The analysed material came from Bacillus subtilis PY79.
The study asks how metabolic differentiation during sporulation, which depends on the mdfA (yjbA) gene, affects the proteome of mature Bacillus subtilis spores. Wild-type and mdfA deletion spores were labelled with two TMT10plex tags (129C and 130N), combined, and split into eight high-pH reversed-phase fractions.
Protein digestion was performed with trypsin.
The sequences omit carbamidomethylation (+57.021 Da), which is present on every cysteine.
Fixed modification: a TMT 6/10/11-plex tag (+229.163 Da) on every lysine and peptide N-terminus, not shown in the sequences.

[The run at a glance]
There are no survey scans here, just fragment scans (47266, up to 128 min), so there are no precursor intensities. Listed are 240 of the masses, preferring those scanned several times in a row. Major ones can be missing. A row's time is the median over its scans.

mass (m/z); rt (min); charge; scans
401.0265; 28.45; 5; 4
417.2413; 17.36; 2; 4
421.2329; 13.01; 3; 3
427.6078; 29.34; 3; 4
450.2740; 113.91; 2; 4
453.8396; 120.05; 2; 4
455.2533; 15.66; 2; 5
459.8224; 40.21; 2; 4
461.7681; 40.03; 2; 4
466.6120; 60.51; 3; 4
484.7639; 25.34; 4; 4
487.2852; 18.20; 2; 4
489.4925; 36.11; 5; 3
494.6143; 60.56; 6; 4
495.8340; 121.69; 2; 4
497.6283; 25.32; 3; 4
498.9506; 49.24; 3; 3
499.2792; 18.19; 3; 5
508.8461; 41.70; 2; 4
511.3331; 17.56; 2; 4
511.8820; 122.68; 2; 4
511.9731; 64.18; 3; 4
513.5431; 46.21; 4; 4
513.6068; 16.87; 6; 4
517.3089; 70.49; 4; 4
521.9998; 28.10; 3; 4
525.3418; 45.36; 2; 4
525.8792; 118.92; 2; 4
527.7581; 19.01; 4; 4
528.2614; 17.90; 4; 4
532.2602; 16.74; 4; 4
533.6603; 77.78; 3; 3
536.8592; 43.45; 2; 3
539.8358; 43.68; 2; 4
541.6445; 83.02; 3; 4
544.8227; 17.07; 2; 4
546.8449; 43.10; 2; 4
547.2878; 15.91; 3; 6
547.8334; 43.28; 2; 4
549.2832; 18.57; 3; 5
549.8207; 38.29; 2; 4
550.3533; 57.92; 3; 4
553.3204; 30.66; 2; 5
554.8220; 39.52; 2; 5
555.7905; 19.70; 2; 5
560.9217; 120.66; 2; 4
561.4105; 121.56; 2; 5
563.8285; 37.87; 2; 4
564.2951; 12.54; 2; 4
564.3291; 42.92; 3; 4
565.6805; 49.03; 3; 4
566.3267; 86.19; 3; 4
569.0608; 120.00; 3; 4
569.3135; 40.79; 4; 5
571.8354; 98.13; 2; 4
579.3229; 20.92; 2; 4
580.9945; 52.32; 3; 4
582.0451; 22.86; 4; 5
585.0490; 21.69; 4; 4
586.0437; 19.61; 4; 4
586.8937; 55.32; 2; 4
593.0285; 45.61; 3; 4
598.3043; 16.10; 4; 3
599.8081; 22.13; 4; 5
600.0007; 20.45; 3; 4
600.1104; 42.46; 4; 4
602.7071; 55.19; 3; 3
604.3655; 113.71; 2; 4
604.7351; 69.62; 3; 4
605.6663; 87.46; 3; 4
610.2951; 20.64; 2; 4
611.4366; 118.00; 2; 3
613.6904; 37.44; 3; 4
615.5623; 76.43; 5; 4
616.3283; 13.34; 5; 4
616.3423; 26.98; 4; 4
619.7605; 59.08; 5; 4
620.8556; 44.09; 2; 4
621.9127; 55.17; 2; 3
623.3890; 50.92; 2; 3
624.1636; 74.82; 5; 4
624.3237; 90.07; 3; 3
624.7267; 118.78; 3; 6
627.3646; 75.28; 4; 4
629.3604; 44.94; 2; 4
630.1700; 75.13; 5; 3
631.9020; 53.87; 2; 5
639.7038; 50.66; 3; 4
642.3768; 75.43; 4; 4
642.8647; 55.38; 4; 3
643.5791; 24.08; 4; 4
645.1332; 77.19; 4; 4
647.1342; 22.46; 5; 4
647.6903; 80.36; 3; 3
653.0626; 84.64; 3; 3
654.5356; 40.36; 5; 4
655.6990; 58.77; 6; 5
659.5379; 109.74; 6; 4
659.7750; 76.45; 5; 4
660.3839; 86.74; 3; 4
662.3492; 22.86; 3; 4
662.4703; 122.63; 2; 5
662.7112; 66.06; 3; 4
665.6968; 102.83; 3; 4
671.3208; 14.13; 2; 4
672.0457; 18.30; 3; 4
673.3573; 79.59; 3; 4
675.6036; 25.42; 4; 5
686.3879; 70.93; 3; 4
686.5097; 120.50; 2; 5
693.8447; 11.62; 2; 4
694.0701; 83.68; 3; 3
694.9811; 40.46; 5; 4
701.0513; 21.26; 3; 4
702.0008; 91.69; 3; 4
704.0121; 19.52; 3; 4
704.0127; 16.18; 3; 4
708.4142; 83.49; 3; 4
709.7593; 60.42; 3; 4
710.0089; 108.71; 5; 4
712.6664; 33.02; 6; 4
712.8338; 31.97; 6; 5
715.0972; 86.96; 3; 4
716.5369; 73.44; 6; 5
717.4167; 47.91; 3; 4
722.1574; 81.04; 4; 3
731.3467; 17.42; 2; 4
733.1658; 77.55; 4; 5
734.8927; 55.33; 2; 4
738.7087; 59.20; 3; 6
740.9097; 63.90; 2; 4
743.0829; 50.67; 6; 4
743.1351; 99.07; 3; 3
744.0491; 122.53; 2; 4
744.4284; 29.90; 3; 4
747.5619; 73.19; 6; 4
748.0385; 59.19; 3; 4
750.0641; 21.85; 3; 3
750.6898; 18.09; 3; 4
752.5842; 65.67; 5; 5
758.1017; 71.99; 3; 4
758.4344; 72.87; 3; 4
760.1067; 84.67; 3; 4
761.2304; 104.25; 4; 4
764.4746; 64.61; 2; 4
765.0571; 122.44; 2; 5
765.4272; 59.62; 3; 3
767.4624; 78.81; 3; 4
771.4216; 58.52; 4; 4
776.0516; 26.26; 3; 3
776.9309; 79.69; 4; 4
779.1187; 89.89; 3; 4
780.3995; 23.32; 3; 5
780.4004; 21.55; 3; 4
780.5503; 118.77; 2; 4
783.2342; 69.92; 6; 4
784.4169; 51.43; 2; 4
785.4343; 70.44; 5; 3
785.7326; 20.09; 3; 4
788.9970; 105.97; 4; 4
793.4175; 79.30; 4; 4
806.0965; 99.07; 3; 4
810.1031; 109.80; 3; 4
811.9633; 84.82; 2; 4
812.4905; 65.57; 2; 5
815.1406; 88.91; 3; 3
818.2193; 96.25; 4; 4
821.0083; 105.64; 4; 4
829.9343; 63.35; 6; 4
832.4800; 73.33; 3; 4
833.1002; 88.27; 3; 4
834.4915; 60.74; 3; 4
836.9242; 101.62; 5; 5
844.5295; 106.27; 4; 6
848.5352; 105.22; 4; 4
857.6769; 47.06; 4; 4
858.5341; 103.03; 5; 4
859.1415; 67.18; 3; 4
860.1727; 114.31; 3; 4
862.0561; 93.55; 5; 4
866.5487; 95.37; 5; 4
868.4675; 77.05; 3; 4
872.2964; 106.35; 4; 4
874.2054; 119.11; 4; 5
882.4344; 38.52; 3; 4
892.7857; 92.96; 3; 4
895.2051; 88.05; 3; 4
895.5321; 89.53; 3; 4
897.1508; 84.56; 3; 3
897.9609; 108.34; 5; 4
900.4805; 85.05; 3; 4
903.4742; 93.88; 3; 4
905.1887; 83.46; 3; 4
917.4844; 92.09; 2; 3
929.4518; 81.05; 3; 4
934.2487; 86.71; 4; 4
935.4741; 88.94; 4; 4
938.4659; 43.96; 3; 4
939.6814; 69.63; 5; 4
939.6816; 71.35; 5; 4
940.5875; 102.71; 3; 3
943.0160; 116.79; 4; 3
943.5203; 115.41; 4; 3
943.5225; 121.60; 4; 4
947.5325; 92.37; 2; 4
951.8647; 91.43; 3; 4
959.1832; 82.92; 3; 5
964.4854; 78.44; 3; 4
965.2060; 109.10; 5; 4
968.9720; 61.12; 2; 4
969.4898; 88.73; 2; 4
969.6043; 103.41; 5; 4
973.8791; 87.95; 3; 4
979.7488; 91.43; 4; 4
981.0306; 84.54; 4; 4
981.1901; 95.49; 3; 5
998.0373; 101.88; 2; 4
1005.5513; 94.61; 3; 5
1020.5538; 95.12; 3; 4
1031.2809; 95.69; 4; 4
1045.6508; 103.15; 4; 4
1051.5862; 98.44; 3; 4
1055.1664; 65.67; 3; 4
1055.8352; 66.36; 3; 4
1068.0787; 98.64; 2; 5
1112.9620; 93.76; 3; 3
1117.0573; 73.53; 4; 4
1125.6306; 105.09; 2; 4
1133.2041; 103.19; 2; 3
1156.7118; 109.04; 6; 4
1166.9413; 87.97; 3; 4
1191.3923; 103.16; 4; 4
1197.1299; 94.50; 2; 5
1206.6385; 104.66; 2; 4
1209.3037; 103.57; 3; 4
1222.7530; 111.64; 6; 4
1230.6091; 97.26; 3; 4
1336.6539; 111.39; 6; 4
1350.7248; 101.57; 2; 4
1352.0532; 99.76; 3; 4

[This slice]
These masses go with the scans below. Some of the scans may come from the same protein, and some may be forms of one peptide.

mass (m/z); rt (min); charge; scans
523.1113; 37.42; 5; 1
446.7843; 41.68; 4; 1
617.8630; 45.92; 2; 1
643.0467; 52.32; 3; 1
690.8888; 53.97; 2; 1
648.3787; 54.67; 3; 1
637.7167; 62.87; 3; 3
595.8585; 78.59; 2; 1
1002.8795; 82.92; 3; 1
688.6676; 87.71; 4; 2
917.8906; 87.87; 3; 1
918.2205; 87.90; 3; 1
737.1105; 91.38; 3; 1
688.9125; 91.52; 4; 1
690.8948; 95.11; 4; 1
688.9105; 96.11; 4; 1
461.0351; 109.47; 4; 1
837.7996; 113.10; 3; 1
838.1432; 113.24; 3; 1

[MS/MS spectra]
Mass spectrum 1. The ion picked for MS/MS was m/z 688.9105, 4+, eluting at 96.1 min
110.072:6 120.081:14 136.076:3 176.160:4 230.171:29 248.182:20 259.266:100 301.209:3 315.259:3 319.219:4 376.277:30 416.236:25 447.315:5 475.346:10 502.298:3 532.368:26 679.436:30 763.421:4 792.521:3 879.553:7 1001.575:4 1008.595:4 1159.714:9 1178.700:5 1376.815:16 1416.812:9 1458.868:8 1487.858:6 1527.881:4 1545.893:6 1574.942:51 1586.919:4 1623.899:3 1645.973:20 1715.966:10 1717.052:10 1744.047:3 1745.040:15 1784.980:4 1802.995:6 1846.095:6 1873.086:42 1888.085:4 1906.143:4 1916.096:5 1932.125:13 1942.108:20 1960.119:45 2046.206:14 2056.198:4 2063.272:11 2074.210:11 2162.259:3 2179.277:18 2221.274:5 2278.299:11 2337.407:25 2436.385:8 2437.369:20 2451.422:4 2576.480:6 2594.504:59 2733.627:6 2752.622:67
Assignment: AN[Deamidated]KTEVKDAVESIFGVK
Assignment confidence: very high
Protein: Large ribosomal subunit protein uL23 (rplW, P42924)
Ion assignments:
y1: 376.277
y2: 475.346
y3: 532.368
y4: 679.436
y5: 792.521
y6: 879.553
y7: 1008.595
y9: 1178.700
y15: 2337.407
b1: 301.209
b2: 416.236
b5²⁺: 502.298
b8: 1574.942
b9: 1645.973
b10: 1745.040
b13: 2074.210
b14: 2221.274
b15: 2278.299
b13-H2O: 2056.198
a10: 1717.052
a13: 2046.206
precursor²⁺: 1376.815
precursor: 2752.622
imm. F: 120.081
whole tag: 230.171

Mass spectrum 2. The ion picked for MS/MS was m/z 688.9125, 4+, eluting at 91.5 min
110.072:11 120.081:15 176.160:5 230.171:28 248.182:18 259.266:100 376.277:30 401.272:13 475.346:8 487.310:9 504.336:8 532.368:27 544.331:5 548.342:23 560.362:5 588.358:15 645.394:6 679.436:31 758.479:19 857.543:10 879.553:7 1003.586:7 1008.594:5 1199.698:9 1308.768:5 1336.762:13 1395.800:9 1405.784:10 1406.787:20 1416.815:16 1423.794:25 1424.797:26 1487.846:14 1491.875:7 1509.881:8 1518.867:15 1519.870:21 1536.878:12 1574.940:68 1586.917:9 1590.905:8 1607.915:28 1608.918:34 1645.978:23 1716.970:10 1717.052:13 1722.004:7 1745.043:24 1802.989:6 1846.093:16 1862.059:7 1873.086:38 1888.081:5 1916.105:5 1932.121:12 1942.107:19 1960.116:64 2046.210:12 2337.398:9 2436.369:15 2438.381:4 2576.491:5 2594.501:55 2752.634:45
The same precursor as scan 1, but 5 min earlier. Shared peaks include scan 1's b10, y1, y2, y3, y4, y6, y7 and y15.
Assignment: AN[Deamidated]KTEVKDAVESIFGVK
Assignment confidence: high
Protein: Large ribosomal subunit protein uL23 (rplW, P42924)
Ion assignments:
y1: 376.277
y2: 475.346
y3: 532.368
y4: 679.436
y6: 879.553
y7: 1008.594
y15: 2337.398
b5: 1003.586
b7³⁺: 487.310
b8: 1574.940
b9: 1645.978
b10: 1745.043
y13-NH3: 1862.059
a10: 1717.052
precursor: 2752.634
int KDA: 544.331
int KTE: 588.358
imm. F: 120.081
whole tag: 230.171

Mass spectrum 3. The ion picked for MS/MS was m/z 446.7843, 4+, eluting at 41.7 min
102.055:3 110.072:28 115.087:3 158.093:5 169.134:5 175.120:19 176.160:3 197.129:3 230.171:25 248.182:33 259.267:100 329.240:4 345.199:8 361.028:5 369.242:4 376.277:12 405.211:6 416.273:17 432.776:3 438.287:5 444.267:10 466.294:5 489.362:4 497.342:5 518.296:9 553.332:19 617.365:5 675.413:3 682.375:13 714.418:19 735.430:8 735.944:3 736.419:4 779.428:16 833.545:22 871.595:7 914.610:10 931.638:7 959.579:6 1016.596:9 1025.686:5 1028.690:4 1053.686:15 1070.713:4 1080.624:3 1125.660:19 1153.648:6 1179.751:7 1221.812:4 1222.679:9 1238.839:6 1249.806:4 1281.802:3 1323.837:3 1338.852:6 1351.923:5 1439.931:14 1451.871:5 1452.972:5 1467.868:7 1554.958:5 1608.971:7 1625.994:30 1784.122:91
Assignment: DVLKRPVITER
Assignment confidence: very high
Protein: Large ribosomal subunit protein uL23 (rplW, P42924)
Ion assignments:
y1: 175.120
y3: 405.211
y4: 518.296
y5: 617.365
y6: 714.418
y10: 1439.931
b1: 345.199
b2: 444.267
b4: 914.610
b5: 1070.713
y1-NH3: 158.093
y9-NH3: 1323.837
b5-NH3: 1053.686
b7-NH3: 1249.806
a2: 416.273
precursor: 1784.122
imm. E: 102.055
whole tag: 230.171

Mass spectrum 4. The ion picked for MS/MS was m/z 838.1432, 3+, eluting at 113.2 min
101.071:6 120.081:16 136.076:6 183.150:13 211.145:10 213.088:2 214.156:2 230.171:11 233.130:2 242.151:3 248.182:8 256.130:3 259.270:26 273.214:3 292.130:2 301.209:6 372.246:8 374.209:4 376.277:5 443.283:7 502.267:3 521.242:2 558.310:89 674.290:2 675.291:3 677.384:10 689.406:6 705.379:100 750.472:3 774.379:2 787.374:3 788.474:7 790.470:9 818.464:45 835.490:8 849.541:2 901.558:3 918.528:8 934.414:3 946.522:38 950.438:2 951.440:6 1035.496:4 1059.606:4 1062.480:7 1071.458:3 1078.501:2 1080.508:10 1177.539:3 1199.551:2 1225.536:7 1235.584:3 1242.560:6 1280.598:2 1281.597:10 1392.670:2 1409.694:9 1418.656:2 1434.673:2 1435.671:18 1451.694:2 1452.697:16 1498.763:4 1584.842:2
Assignment: TTTVGVIIPDISSIFYSELAR picked at isotope +1
Assignment confidence: very low
Protein: Catabolite control protein A (ccpA, P25144), if the peptide is right
Ion assignments:
b5: 689.406
b6: 788.474
b7: 901.558
imm. F: 120.081
imm. Y: 136.076
whole tag: 230.171

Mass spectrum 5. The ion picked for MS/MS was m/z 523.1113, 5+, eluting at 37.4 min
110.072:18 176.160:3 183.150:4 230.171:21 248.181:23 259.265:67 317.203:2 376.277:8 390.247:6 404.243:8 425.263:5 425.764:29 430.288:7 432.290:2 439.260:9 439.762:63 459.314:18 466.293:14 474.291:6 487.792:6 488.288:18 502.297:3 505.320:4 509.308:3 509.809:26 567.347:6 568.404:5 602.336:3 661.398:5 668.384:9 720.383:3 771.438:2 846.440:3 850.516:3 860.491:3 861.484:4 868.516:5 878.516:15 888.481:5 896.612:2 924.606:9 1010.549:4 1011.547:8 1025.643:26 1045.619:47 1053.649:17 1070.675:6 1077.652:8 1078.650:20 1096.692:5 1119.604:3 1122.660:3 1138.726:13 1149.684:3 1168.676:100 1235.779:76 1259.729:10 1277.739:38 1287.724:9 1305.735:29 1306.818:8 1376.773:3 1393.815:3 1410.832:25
Assignment: SLHKEDHAPIKYEK
Assignment confidence: very high
Protein: Non-homologous end joining protein Ku (ku, O34859)
Ion assignments:
y1: 376.277
y2: 505.320
y3: 668.384
y4: 1025.643
y5: 1138.726
y6: 1235.779
y7: 1306.818
b1: 317.203
b2: 430.288
b3: 567.347
b4: 924.606
b5: 1053.649
b6: 1168.676
b7: 1305.735
b8: 1376.773
y2-NH3: 488.288
y9-NH3²⁺: 771.438
b7-H2O: 1287.724
a4: 896.612
a7: 1277.739
int PIK: 568.404
int KED: 602.336
imm. H: 110.072
whole tag: 230.171

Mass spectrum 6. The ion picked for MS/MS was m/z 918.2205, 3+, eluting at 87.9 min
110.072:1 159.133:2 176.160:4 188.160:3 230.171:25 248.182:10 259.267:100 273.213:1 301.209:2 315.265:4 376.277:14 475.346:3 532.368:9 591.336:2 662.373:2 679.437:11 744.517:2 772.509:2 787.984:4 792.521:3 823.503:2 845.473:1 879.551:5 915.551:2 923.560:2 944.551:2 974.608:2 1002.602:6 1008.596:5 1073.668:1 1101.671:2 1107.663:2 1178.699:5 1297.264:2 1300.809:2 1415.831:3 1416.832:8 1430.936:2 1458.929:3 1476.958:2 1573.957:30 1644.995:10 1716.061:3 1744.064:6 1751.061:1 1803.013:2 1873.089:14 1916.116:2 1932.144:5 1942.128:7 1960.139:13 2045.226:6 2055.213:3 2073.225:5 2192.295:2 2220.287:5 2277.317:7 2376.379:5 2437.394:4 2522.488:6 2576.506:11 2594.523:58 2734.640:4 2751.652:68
Assignment: ANKTEVKDAVESIFGVK picked at isotope +1
Assignment confidence: very high
Protein: Large ribosomal subunit protein uL23 (rplW, P42924)
Ion assignments:
y1: 376.277
y2: 475.346
y3: 532.368
y4: 679.437
y5: 792.521
y6: 879.551
y7: 1008.596
y8: 1107.663
y9: 1178.699
b1: 301.209
b3: 772.509
b5: 1002.602
b6: 1101.671
b7: 1458.929
b8: 1573.957
b9: 1644.995
b10: 1744.064
b12: 1960.139
b13: 2073.225
b14: 2220.287
b15: 2277.317
b16: 2376.379
b12-H2O: 1942.128
b13-H2O: 2055.213
a1: 273.213
a3: 744.517
a5: 974.608
a7: 1430.936
a10: 1716.061
a12: 1932.144
a13: 2045.226
a14: 2192.295
precursor: 2751.652
whole tag: 230.171

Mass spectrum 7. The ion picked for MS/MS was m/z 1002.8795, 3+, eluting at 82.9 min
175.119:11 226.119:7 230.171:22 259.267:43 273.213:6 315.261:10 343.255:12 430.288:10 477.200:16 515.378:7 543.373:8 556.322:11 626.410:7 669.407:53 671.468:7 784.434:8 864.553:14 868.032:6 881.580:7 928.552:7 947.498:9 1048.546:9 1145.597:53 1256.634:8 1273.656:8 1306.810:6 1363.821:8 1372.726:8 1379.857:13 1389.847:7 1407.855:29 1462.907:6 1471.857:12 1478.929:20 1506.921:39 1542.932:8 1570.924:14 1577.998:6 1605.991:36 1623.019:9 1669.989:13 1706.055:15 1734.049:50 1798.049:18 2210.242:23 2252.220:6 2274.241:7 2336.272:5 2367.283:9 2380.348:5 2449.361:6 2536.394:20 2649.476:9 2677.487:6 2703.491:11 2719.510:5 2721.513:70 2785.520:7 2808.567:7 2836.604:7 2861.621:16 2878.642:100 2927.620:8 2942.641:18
Assignment: LSLM[Oxidation]VRPQLSTVVQPTYDIGAVAM[Oxidation]R
Assignment confidence: high
Protein: Catabolite control protein A (ccpA, P25144)
Ion assignments:
y1: 175.119
b1: 343.255
b2: 430.288
b3: 543.373
b11: 1471.857
b12: 1570.924
b13: 1669.989
b14: 1798.049
b18: 2274.241
y6-CH4SO: 556.322
y7-CH4SO: 669.407
y8-CH4SO: 784.434
y9-CH4SO: 947.498
y10-CH4SO: 1048.546
y11-CH4SO: 1145.597
y12-CH4SO: 1273.656
y13-CH4SO: 1372.726
b4-CH4SO: 626.410
b6-CH4SO: 881.580
b6-NH3: 928.552
b10-CH4SO: 1306.810
b11-CH4SO: 1407.855
b12-CH4SO: 1506.921
b13-CH4SO: 1605.991
b14-CH4SO: 1734.049
b18-CH4SO: 2210.242
b20-CH4SO: 2380.348
a1: 315.261
a3: 515.378
a12: 1542.932
whole tag: 230.171

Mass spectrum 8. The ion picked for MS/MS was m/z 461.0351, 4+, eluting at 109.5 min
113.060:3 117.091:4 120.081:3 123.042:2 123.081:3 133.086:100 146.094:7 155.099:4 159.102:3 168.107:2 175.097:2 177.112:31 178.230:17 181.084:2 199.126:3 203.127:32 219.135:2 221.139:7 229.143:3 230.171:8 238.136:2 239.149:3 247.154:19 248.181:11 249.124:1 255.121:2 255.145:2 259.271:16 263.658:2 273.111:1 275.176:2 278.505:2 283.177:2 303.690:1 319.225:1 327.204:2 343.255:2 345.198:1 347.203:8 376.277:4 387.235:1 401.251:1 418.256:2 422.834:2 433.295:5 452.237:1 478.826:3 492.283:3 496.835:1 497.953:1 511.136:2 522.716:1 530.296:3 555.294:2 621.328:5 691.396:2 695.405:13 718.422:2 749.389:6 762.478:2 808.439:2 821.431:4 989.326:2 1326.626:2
Assignment: no confident match

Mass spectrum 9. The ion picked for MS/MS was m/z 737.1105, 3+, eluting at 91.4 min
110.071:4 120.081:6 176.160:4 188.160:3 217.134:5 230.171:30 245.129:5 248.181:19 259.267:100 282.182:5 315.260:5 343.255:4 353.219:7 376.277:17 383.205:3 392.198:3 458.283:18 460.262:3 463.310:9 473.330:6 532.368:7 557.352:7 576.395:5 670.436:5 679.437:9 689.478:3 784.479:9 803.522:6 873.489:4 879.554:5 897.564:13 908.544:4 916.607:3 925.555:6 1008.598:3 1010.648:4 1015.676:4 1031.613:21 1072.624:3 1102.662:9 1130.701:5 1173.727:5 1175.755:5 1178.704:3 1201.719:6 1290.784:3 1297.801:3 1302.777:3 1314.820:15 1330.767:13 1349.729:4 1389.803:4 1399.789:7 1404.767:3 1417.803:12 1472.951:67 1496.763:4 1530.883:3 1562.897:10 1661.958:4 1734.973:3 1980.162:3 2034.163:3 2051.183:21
Against scan 1, this peptide measures about 543.30 Da lighter. Shared peaks include that scan's y1, y3, y4, y6, y7 and y9. Shifted by that mass: scan 1's b9 to 1102.662 (b6 here), b10 to 1201.719 (b7 here), b13 to 1530.883 (b10 here), b15 to 1734.973 (b12 here).
Assignment: TEVKDAVESIFGVK
Assignment confidence: high
Protein: Large ribosomal subunit protein uL23 (rplW, P42924)
Ion assignments:
y1: 376.277
y3: 532.368
y4: 679.437
y6: 879.554
y7: 1008.598
y9: 1178.704
b2: 460.262
b5: 1031.613
b6: 1102.662
b7: 1201.719
b8: 1330.767
b9: 1417.803
b10: 1530.883
b12: 1734.973
b9-H2O: 1399.789
a7: 1173.727
a8: 1302.777
a9: 1389.803
imm. F: 120.081
whole tag: 230.171
Probable second peptide in the scan: LDVINLISK/2 at m/z 736.98, with b2 458.283, y2 463.310, b3 557.352, y3 576.395, b4 670.436, y4 689.478, b5 784.479, y5 803.522, b6 897.564, y6 916.607, b7 1010.648, y7 1015.676, y8 1130.701

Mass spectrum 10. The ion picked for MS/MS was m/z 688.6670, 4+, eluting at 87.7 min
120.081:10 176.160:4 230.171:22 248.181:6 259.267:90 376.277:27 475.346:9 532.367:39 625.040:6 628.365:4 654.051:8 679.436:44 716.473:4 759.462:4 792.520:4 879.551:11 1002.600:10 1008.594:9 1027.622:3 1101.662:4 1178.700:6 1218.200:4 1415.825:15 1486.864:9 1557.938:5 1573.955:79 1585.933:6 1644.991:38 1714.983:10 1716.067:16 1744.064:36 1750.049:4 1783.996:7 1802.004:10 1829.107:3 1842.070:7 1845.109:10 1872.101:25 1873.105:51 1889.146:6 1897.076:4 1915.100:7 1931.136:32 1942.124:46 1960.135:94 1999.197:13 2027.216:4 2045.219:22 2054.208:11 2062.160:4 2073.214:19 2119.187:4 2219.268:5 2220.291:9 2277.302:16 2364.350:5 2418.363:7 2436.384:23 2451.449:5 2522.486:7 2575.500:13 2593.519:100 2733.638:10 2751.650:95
Against scan 1, the neutral mass is about 0.97 Da lighter. Recurring here: that scan's y1, y2, y3, y4, y5, y6, y7 and y9. Moved by the same mass: scan 1's b8 to 1573.955, b9 to 1644.991, b10 to 1744.064, b13 to 2073.214, b14 to 2220.291.
Assignment: ANKTEVKDAVESIFGVK
Assignment confidence: very high
Protein: Large ribosomal subunit protein uL23 (rplW, P42924)
Ion assignments:
y1: 376.277
y2: 475.346
y3: 532.367
y4: 679.436
y5: 792.520
y6: 879.551
y7: 1008.594
y9: 1178.700
y12: 1750.049
y16: 2451.449
b5: 1002.600
b6: 1101.662
b8: 1573.955
b9: 1644.991
b10: 1744.064
b11: 1873.105
b11³⁺: 625.040
b12: 1960.135
b12³⁺: 654.051
b13: 2073.214
b14: 2220.291
b15: 2277.302
b12-H2O: 1942.124
a10: 1716.067
a11: 1845.109
a13: 2045.219
precursor: 2751.650
imm. F: 120.081
whole tag: 230.171

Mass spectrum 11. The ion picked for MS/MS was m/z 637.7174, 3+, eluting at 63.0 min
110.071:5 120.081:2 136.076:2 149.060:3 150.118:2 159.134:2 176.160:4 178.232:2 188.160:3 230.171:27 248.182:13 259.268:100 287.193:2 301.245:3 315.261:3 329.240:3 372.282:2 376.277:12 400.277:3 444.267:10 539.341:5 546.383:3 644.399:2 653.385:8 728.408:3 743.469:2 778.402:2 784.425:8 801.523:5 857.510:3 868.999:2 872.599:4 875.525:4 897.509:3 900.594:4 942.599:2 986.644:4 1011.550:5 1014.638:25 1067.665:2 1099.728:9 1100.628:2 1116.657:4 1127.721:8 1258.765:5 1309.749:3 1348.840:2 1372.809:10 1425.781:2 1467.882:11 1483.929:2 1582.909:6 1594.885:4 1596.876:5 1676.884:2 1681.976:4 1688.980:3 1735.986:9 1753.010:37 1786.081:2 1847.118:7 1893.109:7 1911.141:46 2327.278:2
Assignment: VDKVNIMNYK
Assignment confidence: very high
Protein: Large ribosomal subunit protein uL23 (rplW, P42924)
Ion assignments:
y1: 376.277
y2: 539.341
y3: 653.385
y4: 784.425
y5: 897.509
y6: 1011.550
y8: 1467.882
y9: 1582.909
b1: 329.240
b2: 444.267
b3: 801.523
b4: 900.594
b5: 1014.638
b6: 1127.721
b7: 1258.765
b8: 1372.809
a1: 301.245
a4: 872.599
a5: 986.644
a6: 1099.728
precursor: 1911.141
imm. Y: 136.076
whole tag: 230.171

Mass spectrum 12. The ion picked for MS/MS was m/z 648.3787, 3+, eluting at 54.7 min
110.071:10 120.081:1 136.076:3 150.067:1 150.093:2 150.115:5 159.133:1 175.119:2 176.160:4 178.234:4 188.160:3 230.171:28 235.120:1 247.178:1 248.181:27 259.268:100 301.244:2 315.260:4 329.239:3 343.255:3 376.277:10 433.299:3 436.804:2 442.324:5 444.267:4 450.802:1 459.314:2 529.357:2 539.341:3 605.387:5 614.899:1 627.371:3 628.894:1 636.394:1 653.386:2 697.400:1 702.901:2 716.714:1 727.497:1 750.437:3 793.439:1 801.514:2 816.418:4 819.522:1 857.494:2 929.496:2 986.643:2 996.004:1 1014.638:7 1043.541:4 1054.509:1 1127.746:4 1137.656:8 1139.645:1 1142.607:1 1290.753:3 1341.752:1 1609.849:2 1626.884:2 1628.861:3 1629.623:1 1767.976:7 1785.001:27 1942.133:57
Assignment: VDKVNIM[Dioxidation]NYK
Assignment confidence: low
Protein: Large ribosomal subunit protein uL23 (rplW, P42924), if the peptide is right
Ion assignments:
y1: 376.277
y2: 539.341
y3: 653.386
y4: 816.418
y5: 929.496
y6: 1043.541
y7: 1142.607
y8²⁺: 750.437
b1: 329.239
b2: 444.267
b4²⁺: 450.802
b5: 1014.638
b7: 1290.753
b8²⁺: 702.901
a1: 301.244
a5: 986.643
imm. Y: 136.076
whole tag: 230.171

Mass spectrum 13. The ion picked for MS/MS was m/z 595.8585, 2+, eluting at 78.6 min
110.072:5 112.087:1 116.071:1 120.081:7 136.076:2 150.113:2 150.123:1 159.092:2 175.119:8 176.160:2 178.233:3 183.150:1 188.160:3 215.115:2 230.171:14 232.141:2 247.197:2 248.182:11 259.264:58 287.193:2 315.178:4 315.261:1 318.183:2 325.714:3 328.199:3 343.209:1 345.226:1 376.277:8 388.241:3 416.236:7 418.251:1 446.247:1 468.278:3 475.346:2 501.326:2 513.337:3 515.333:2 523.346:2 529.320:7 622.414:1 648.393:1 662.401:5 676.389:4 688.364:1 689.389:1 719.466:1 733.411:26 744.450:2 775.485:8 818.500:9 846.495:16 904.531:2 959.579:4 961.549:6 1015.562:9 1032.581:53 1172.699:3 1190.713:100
Assignment: GEIFGLLGR
Assignment confidence: very high
Protein: ABC transporter ATP-binding protein YtrB (ytrB, O34641)
Ion assignments:
y1: 175.119
y2: 232.141
y3: 345.226
y5: 515.333
y6: 662.401
y7: 775.485
y8: 904.531
b1: 287.193
b2: 416.236
b3: 529.320
b4: 676.389
b5: 733.411
b6: 846.495
b7: 959.579
y2-NH3: 215.115
y3-NH3: 328.199
a3: 501.326
a4: 648.393
a6: 818.500
precursor: 1190.713
int IFG: 318.183
imm. R-NH3: 112.087
imm. F: 120.081
whole tag: 230.171

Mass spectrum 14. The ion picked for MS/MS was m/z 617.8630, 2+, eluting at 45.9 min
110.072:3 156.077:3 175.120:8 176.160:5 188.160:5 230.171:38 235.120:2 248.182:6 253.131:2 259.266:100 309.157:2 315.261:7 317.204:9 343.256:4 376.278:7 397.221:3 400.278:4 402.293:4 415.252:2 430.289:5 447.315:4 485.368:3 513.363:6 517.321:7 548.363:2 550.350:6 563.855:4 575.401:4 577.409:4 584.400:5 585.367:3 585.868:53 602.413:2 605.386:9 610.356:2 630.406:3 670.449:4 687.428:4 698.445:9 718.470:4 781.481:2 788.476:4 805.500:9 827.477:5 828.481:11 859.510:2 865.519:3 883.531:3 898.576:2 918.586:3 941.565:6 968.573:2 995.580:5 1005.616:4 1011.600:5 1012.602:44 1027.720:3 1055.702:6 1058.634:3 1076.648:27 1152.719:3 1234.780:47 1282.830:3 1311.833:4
Assignment: IGIANM[Oxidation]TIR picked at isotope +1
Assignment confidence: moderate
Protein: Non-homologous end joining protein Ku (ku, O34859), if the peptide is right
Ion assignments:
y1: 175.120
b1: 343.256
b2: 400.278
b3: 513.363
b4: 584.400
b5: 698.445
b6-CH4SO: 781.481
b6-H2O: 827.477
a1: 315.261
a3: 485.368
a5: 670.449
precursor-CH4SO²⁺: 585.367
whole tag: 230.171
precursor-CH4SO²⁺+i: 585.868
b6-H2O+i: 828.481

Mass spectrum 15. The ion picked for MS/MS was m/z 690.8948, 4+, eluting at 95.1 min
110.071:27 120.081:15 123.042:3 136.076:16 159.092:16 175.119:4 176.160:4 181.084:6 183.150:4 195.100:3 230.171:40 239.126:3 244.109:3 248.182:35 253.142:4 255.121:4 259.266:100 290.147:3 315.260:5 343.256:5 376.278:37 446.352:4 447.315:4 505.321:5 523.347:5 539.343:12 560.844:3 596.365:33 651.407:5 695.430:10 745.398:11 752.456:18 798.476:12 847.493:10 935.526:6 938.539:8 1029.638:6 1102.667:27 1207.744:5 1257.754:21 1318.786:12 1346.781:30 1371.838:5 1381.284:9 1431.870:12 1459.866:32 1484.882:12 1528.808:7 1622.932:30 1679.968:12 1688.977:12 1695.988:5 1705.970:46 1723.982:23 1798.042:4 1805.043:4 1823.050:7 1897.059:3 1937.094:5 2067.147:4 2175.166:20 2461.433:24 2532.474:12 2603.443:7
Assignment: LASEDKPFLYTVWGVGYK
Assignment confidence: very high
Protein: Uncharacterized transcriptional regulatory protein YclJ (yclJ, P94413)
Ion assignments:
y1: 376.278
y2: 539.343
y3: 596.365
y4: 695.430
y5: 752.456
y6: 938.539
b1: 343.256
b5: 745.398
b6: 1102.667
b8: 1346.781
b9: 1459.866
b10: 1622.932
b11: 1723.982
b12: 1823.050
b11-H2O: 1705.970
b12-H2O: 1805.043
a1: 315.260
a8: 1318.786
a9: 1431.870
a11: 1695.988
int WG: 244.109
imm. F: 120.081
imm. Y: 136.076
imm. W: 159.092
whole tag: 230.171

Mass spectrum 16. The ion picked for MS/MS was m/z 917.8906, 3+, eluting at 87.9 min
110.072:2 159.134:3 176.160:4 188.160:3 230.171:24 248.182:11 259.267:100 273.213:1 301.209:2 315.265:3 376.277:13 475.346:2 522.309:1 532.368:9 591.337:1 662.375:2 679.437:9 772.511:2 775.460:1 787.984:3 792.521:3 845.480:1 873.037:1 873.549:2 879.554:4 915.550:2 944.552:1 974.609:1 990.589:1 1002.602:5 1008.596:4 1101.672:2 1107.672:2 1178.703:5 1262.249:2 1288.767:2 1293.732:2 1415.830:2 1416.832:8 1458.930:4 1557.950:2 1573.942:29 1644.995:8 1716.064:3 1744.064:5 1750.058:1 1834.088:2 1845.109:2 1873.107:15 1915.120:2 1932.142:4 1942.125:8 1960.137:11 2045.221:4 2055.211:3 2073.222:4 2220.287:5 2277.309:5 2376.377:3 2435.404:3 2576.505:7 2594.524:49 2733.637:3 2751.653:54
The same neutral mass as scan 10, in a different charge state and at about the same time. The peaks in common include scan 10's y2, y3, y4, y5, y6, y7, y9 and y12.
Assignment: ANKTEVKDAVESIFGVK
Assignment confidence: high
Protein: Large ribosomal subunit protein uL23 (rplW, P42924)
Ion assignments:
y1: 376.277
y2: 475.346
y3: 532.368
y4: 679.437
y5: 792.521
y6: 879.554
y7: 1008.596
y8: 1107.672
y9: 1178.703
y10: 1293.732
y12: 1750.058
b1: 301.209
b3: 772.511
b5: 1002.602
b6: 1101.672
b7: 1458.930
b9: 1644.995
b10: 1744.064
b11: 1873.107
b12: 1960.137
b13: 2073.222
b14: 2220.287
b15: 2277.309
b16: 2376.377
b12-H2O: 1942.125
b13-H2O: 2055.211
a1: 273.213
a5: 974.609
a10: 1716.064
a11: 1845.109
a12: 1932.142
a13: 2045.221
precursor: 2751.653
whole tag: 230.171

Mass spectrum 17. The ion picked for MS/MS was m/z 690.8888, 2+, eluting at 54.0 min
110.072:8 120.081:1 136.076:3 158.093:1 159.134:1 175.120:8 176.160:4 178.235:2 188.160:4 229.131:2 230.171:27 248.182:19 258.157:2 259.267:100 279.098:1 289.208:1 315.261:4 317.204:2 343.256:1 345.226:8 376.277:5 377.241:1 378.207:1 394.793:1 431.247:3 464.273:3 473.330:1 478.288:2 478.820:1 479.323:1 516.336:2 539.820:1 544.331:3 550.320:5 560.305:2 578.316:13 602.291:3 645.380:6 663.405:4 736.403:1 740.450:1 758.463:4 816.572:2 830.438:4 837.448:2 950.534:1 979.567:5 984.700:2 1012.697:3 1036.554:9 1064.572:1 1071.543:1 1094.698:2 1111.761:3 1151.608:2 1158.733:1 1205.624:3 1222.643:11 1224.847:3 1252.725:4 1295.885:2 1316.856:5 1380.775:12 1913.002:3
Assignment: SNITIYDVAR
Assignment confidence: very high
Protein: Catabolite control protein A (ccpA, P25144)
Ion assignments:
y1: 175.120
y3: 345.226
y6: 736.403
y7: 837.448
y8: 950.534
y9: 1064.572
b1: 317.204
b2: 431.247
b3: 544.331
b4: 645.380
b5: 758.463
b7: 1036.554
y1-NH3: 158.093
y2-NH3: 229.131
b5-H2O: 740.450
a1: 289.208
a3: 516.336
precursor: 1380.775
imm. Y: 136.076
whole tag: 230.171

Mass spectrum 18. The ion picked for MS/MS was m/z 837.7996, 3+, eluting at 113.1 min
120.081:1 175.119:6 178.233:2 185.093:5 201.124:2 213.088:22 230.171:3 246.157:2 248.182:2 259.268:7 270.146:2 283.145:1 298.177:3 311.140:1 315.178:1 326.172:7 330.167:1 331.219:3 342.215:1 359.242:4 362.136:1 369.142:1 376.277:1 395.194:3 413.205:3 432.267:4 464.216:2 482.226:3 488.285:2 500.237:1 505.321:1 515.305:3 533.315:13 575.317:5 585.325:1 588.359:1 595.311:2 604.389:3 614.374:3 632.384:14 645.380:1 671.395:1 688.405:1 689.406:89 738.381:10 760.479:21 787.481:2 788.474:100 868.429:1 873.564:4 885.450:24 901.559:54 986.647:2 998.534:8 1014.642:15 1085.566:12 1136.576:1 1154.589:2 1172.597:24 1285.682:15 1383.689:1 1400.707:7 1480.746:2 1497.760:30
Assignment: TTTVGVIIPDISSIFYSELAR
Assignment confidence: very high
Protein: Catabolite control protein A (ccpA, P25144)
Ion assignments:
y1: 175.119
y2: 246.157
y3: 359.242
y4: 488.285
y5: 575.317
y6: 738.381
y7: 885.450
y8: 998.534
y9: 1085.566
y10: 1172.597
y11: 1285.682
y12: 1400.707
y13: 1497.760
b1: 331.219
b2: 432.267
b3: 533.315
b4: 632.384
b5: 689.406
b6: 788.474
b7: 901.559
b8: 1014.642
y3-NH3: 342.215
y7-NH3: 868.429
y10-H2O: 1154.589
y12-NH3: 1383.689
y13-NH3: 1480.746
b3-H2O: 515.305
b4-H2O: 614.374
b5-H2O: 671.395
a3: 505.321
a4: 604.389
a6: 760.479
a7: 873.564
a8: 986.647
int PD-CO: 185.093
int TV: 201.124
int PD: 213.088
int FY-CO: 283.145
int FY: 311.140
int IPD: 326.172
int SEL: 330.167
int PDIS: 413.205
int PDISS: 500.237
imm. F: 120.081
whole tag: 230.171

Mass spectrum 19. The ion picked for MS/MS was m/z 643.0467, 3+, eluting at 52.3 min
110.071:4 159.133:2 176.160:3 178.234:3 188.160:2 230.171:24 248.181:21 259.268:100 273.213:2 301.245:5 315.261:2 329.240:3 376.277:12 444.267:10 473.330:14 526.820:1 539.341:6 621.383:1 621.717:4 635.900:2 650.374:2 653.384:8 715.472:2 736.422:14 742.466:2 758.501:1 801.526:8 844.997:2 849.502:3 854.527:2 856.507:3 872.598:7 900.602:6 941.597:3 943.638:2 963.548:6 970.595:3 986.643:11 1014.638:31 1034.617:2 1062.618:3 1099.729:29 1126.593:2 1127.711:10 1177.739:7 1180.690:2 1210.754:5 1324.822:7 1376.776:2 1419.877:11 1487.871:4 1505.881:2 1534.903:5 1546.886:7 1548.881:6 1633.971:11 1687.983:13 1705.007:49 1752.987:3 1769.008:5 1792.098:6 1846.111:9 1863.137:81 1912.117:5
Compared with scan 11, the neutral mass is about 15.99 Da heavier. Recurring here: that scan's b1, b2, b3, b4, b5, y1, y2 and y3.
Assignment: VDKVNIM[Oxidation]NYK
Assignment confidence: very high
Protein: Large ribosomal subunit protein uL23 (rplW, P42924)
Ion assignments:
y1: 376.277
y2: 539.341
y3: 653.384
b1: 329.240
b2: 444.267
b3: 801.526
b4: 900.602
b5: 1014.638
y4-CH4SO: 736.422
y5-CH4SO: 849.502
y6-CH4SO: 963.548
y7-CH4SO: 1062.618
y8-CH4SO: 1419.877
y9-CH4SO: 1534.903
b7-CH4SO: 1210.754
b9-CH4SO: 1487.871
a1: 301.245
a4: 872.598
a5: 986.643
precursor-CH4SO³⁺: 621.717
whole tag: 230.171

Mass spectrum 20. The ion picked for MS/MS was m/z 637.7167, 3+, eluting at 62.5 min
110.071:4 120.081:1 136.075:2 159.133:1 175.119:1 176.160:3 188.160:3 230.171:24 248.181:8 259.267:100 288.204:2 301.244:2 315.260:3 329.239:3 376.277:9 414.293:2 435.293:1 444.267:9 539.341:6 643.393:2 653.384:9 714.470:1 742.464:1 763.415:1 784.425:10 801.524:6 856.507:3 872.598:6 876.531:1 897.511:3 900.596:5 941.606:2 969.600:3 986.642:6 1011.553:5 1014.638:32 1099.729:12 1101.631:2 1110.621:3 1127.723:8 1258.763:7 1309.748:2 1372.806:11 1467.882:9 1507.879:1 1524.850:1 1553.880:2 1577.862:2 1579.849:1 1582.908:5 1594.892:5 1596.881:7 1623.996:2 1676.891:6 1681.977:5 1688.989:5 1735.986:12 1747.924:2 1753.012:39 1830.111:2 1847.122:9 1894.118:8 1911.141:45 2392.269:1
The same precursor as scan 11. The peaks in common include scan 11's y1, y2, y3, y4, y5, y6, y8 and y9.
Assignment: VDKVNIMNYK
Assignment confidence: very high
Protein: Large ribosomal subunit protein uL23 (rplW, P42924)
Ion assignments:
y1: 376.277
y2: 539.341
y3: 653.384
y4: 784.425
y5: 897.511
y6: 1011.553
y7: 1110.621
y8: 1467.882
y9: 1582.908
b1: 329.239
b2: 444.267
b3: 801.524
b4: 900.596
b5: 1014.638
b6: 1127.723
b7: 1258.763
b8: 1372.806
a1: 301.244
a4: 872.598
a5: 986.642
a6: 1099.729
precursor: 1911.141
imm. Y: 136.075
whole tag: 230.171

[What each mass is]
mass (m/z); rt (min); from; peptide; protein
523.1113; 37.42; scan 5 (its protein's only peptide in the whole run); SLHKEDHAPIKYEK; ku (rests on one peptide)
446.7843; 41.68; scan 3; DVLKRPVITER; rplW
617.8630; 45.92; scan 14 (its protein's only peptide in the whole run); IGIANM[Oxidation]TIR picked at isotope +1 (uncertain); ku, if the peptide is right (rests on one peptide)
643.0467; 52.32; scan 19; VDKVNIM[Oxidation]NYK; rplW
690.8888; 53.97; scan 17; SNITIYDVAR; ccpA
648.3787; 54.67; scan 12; VDKVNIM[Dioxidation]NYK (only a guess); rplW, if the peptide is right
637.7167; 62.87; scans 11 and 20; VDKVNIMNYK; rplW
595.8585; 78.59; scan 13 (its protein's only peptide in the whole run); GEIFGLLGR; ytrB (rests on one peptide)
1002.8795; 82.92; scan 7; LSLM[Oxidation]VRPQLSTVVQPTYDIGAVAM[Oxidation]R; ccpA
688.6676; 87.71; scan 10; ANKTEVKDAVESIFGVK; rplW
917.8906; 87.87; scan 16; ANKTEVKDAVESIFGVK; rplW
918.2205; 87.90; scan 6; ANKTEVKDAVESIFGVK picked at isotope +1; rplW
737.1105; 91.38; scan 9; TEVKDAVESIFGVK; rplW
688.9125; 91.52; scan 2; AN[Deamidated]KTEVKDAVESIFGVK; rplW
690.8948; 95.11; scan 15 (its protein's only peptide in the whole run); LASEDKPFLYTVWGVGYK; yclJ (rests on one peptide)
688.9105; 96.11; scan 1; AN[Deamidated]KTEVKDAVESIFGVK; rplW
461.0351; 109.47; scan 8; unassigned; -
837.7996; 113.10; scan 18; TTTVGVIIPDISSIFYSELAR; ccpA
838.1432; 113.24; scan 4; TTTVGVIIPDISSIFYSELAR picked at isotope +1 (only a guess); ccpA, if the peptide is right

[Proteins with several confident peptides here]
- Scans 1, 2, 3, 6, 9, 10, 11, 16, 19 and 20: 4 peptides of Large ribosomal subunit protein uL23 (rplW, P42924). These scans cover residues 6-16 and 34-60 of its 95 residues. Scan 12 may belong here too.
- Scans 7, 17 and 18: 3 peptides of Catabolite control protein A (ccpA, P25144). These scans cover residues 2-11, 61-81 and 280-304 of its 334 residues. Scan 4 may belong here too.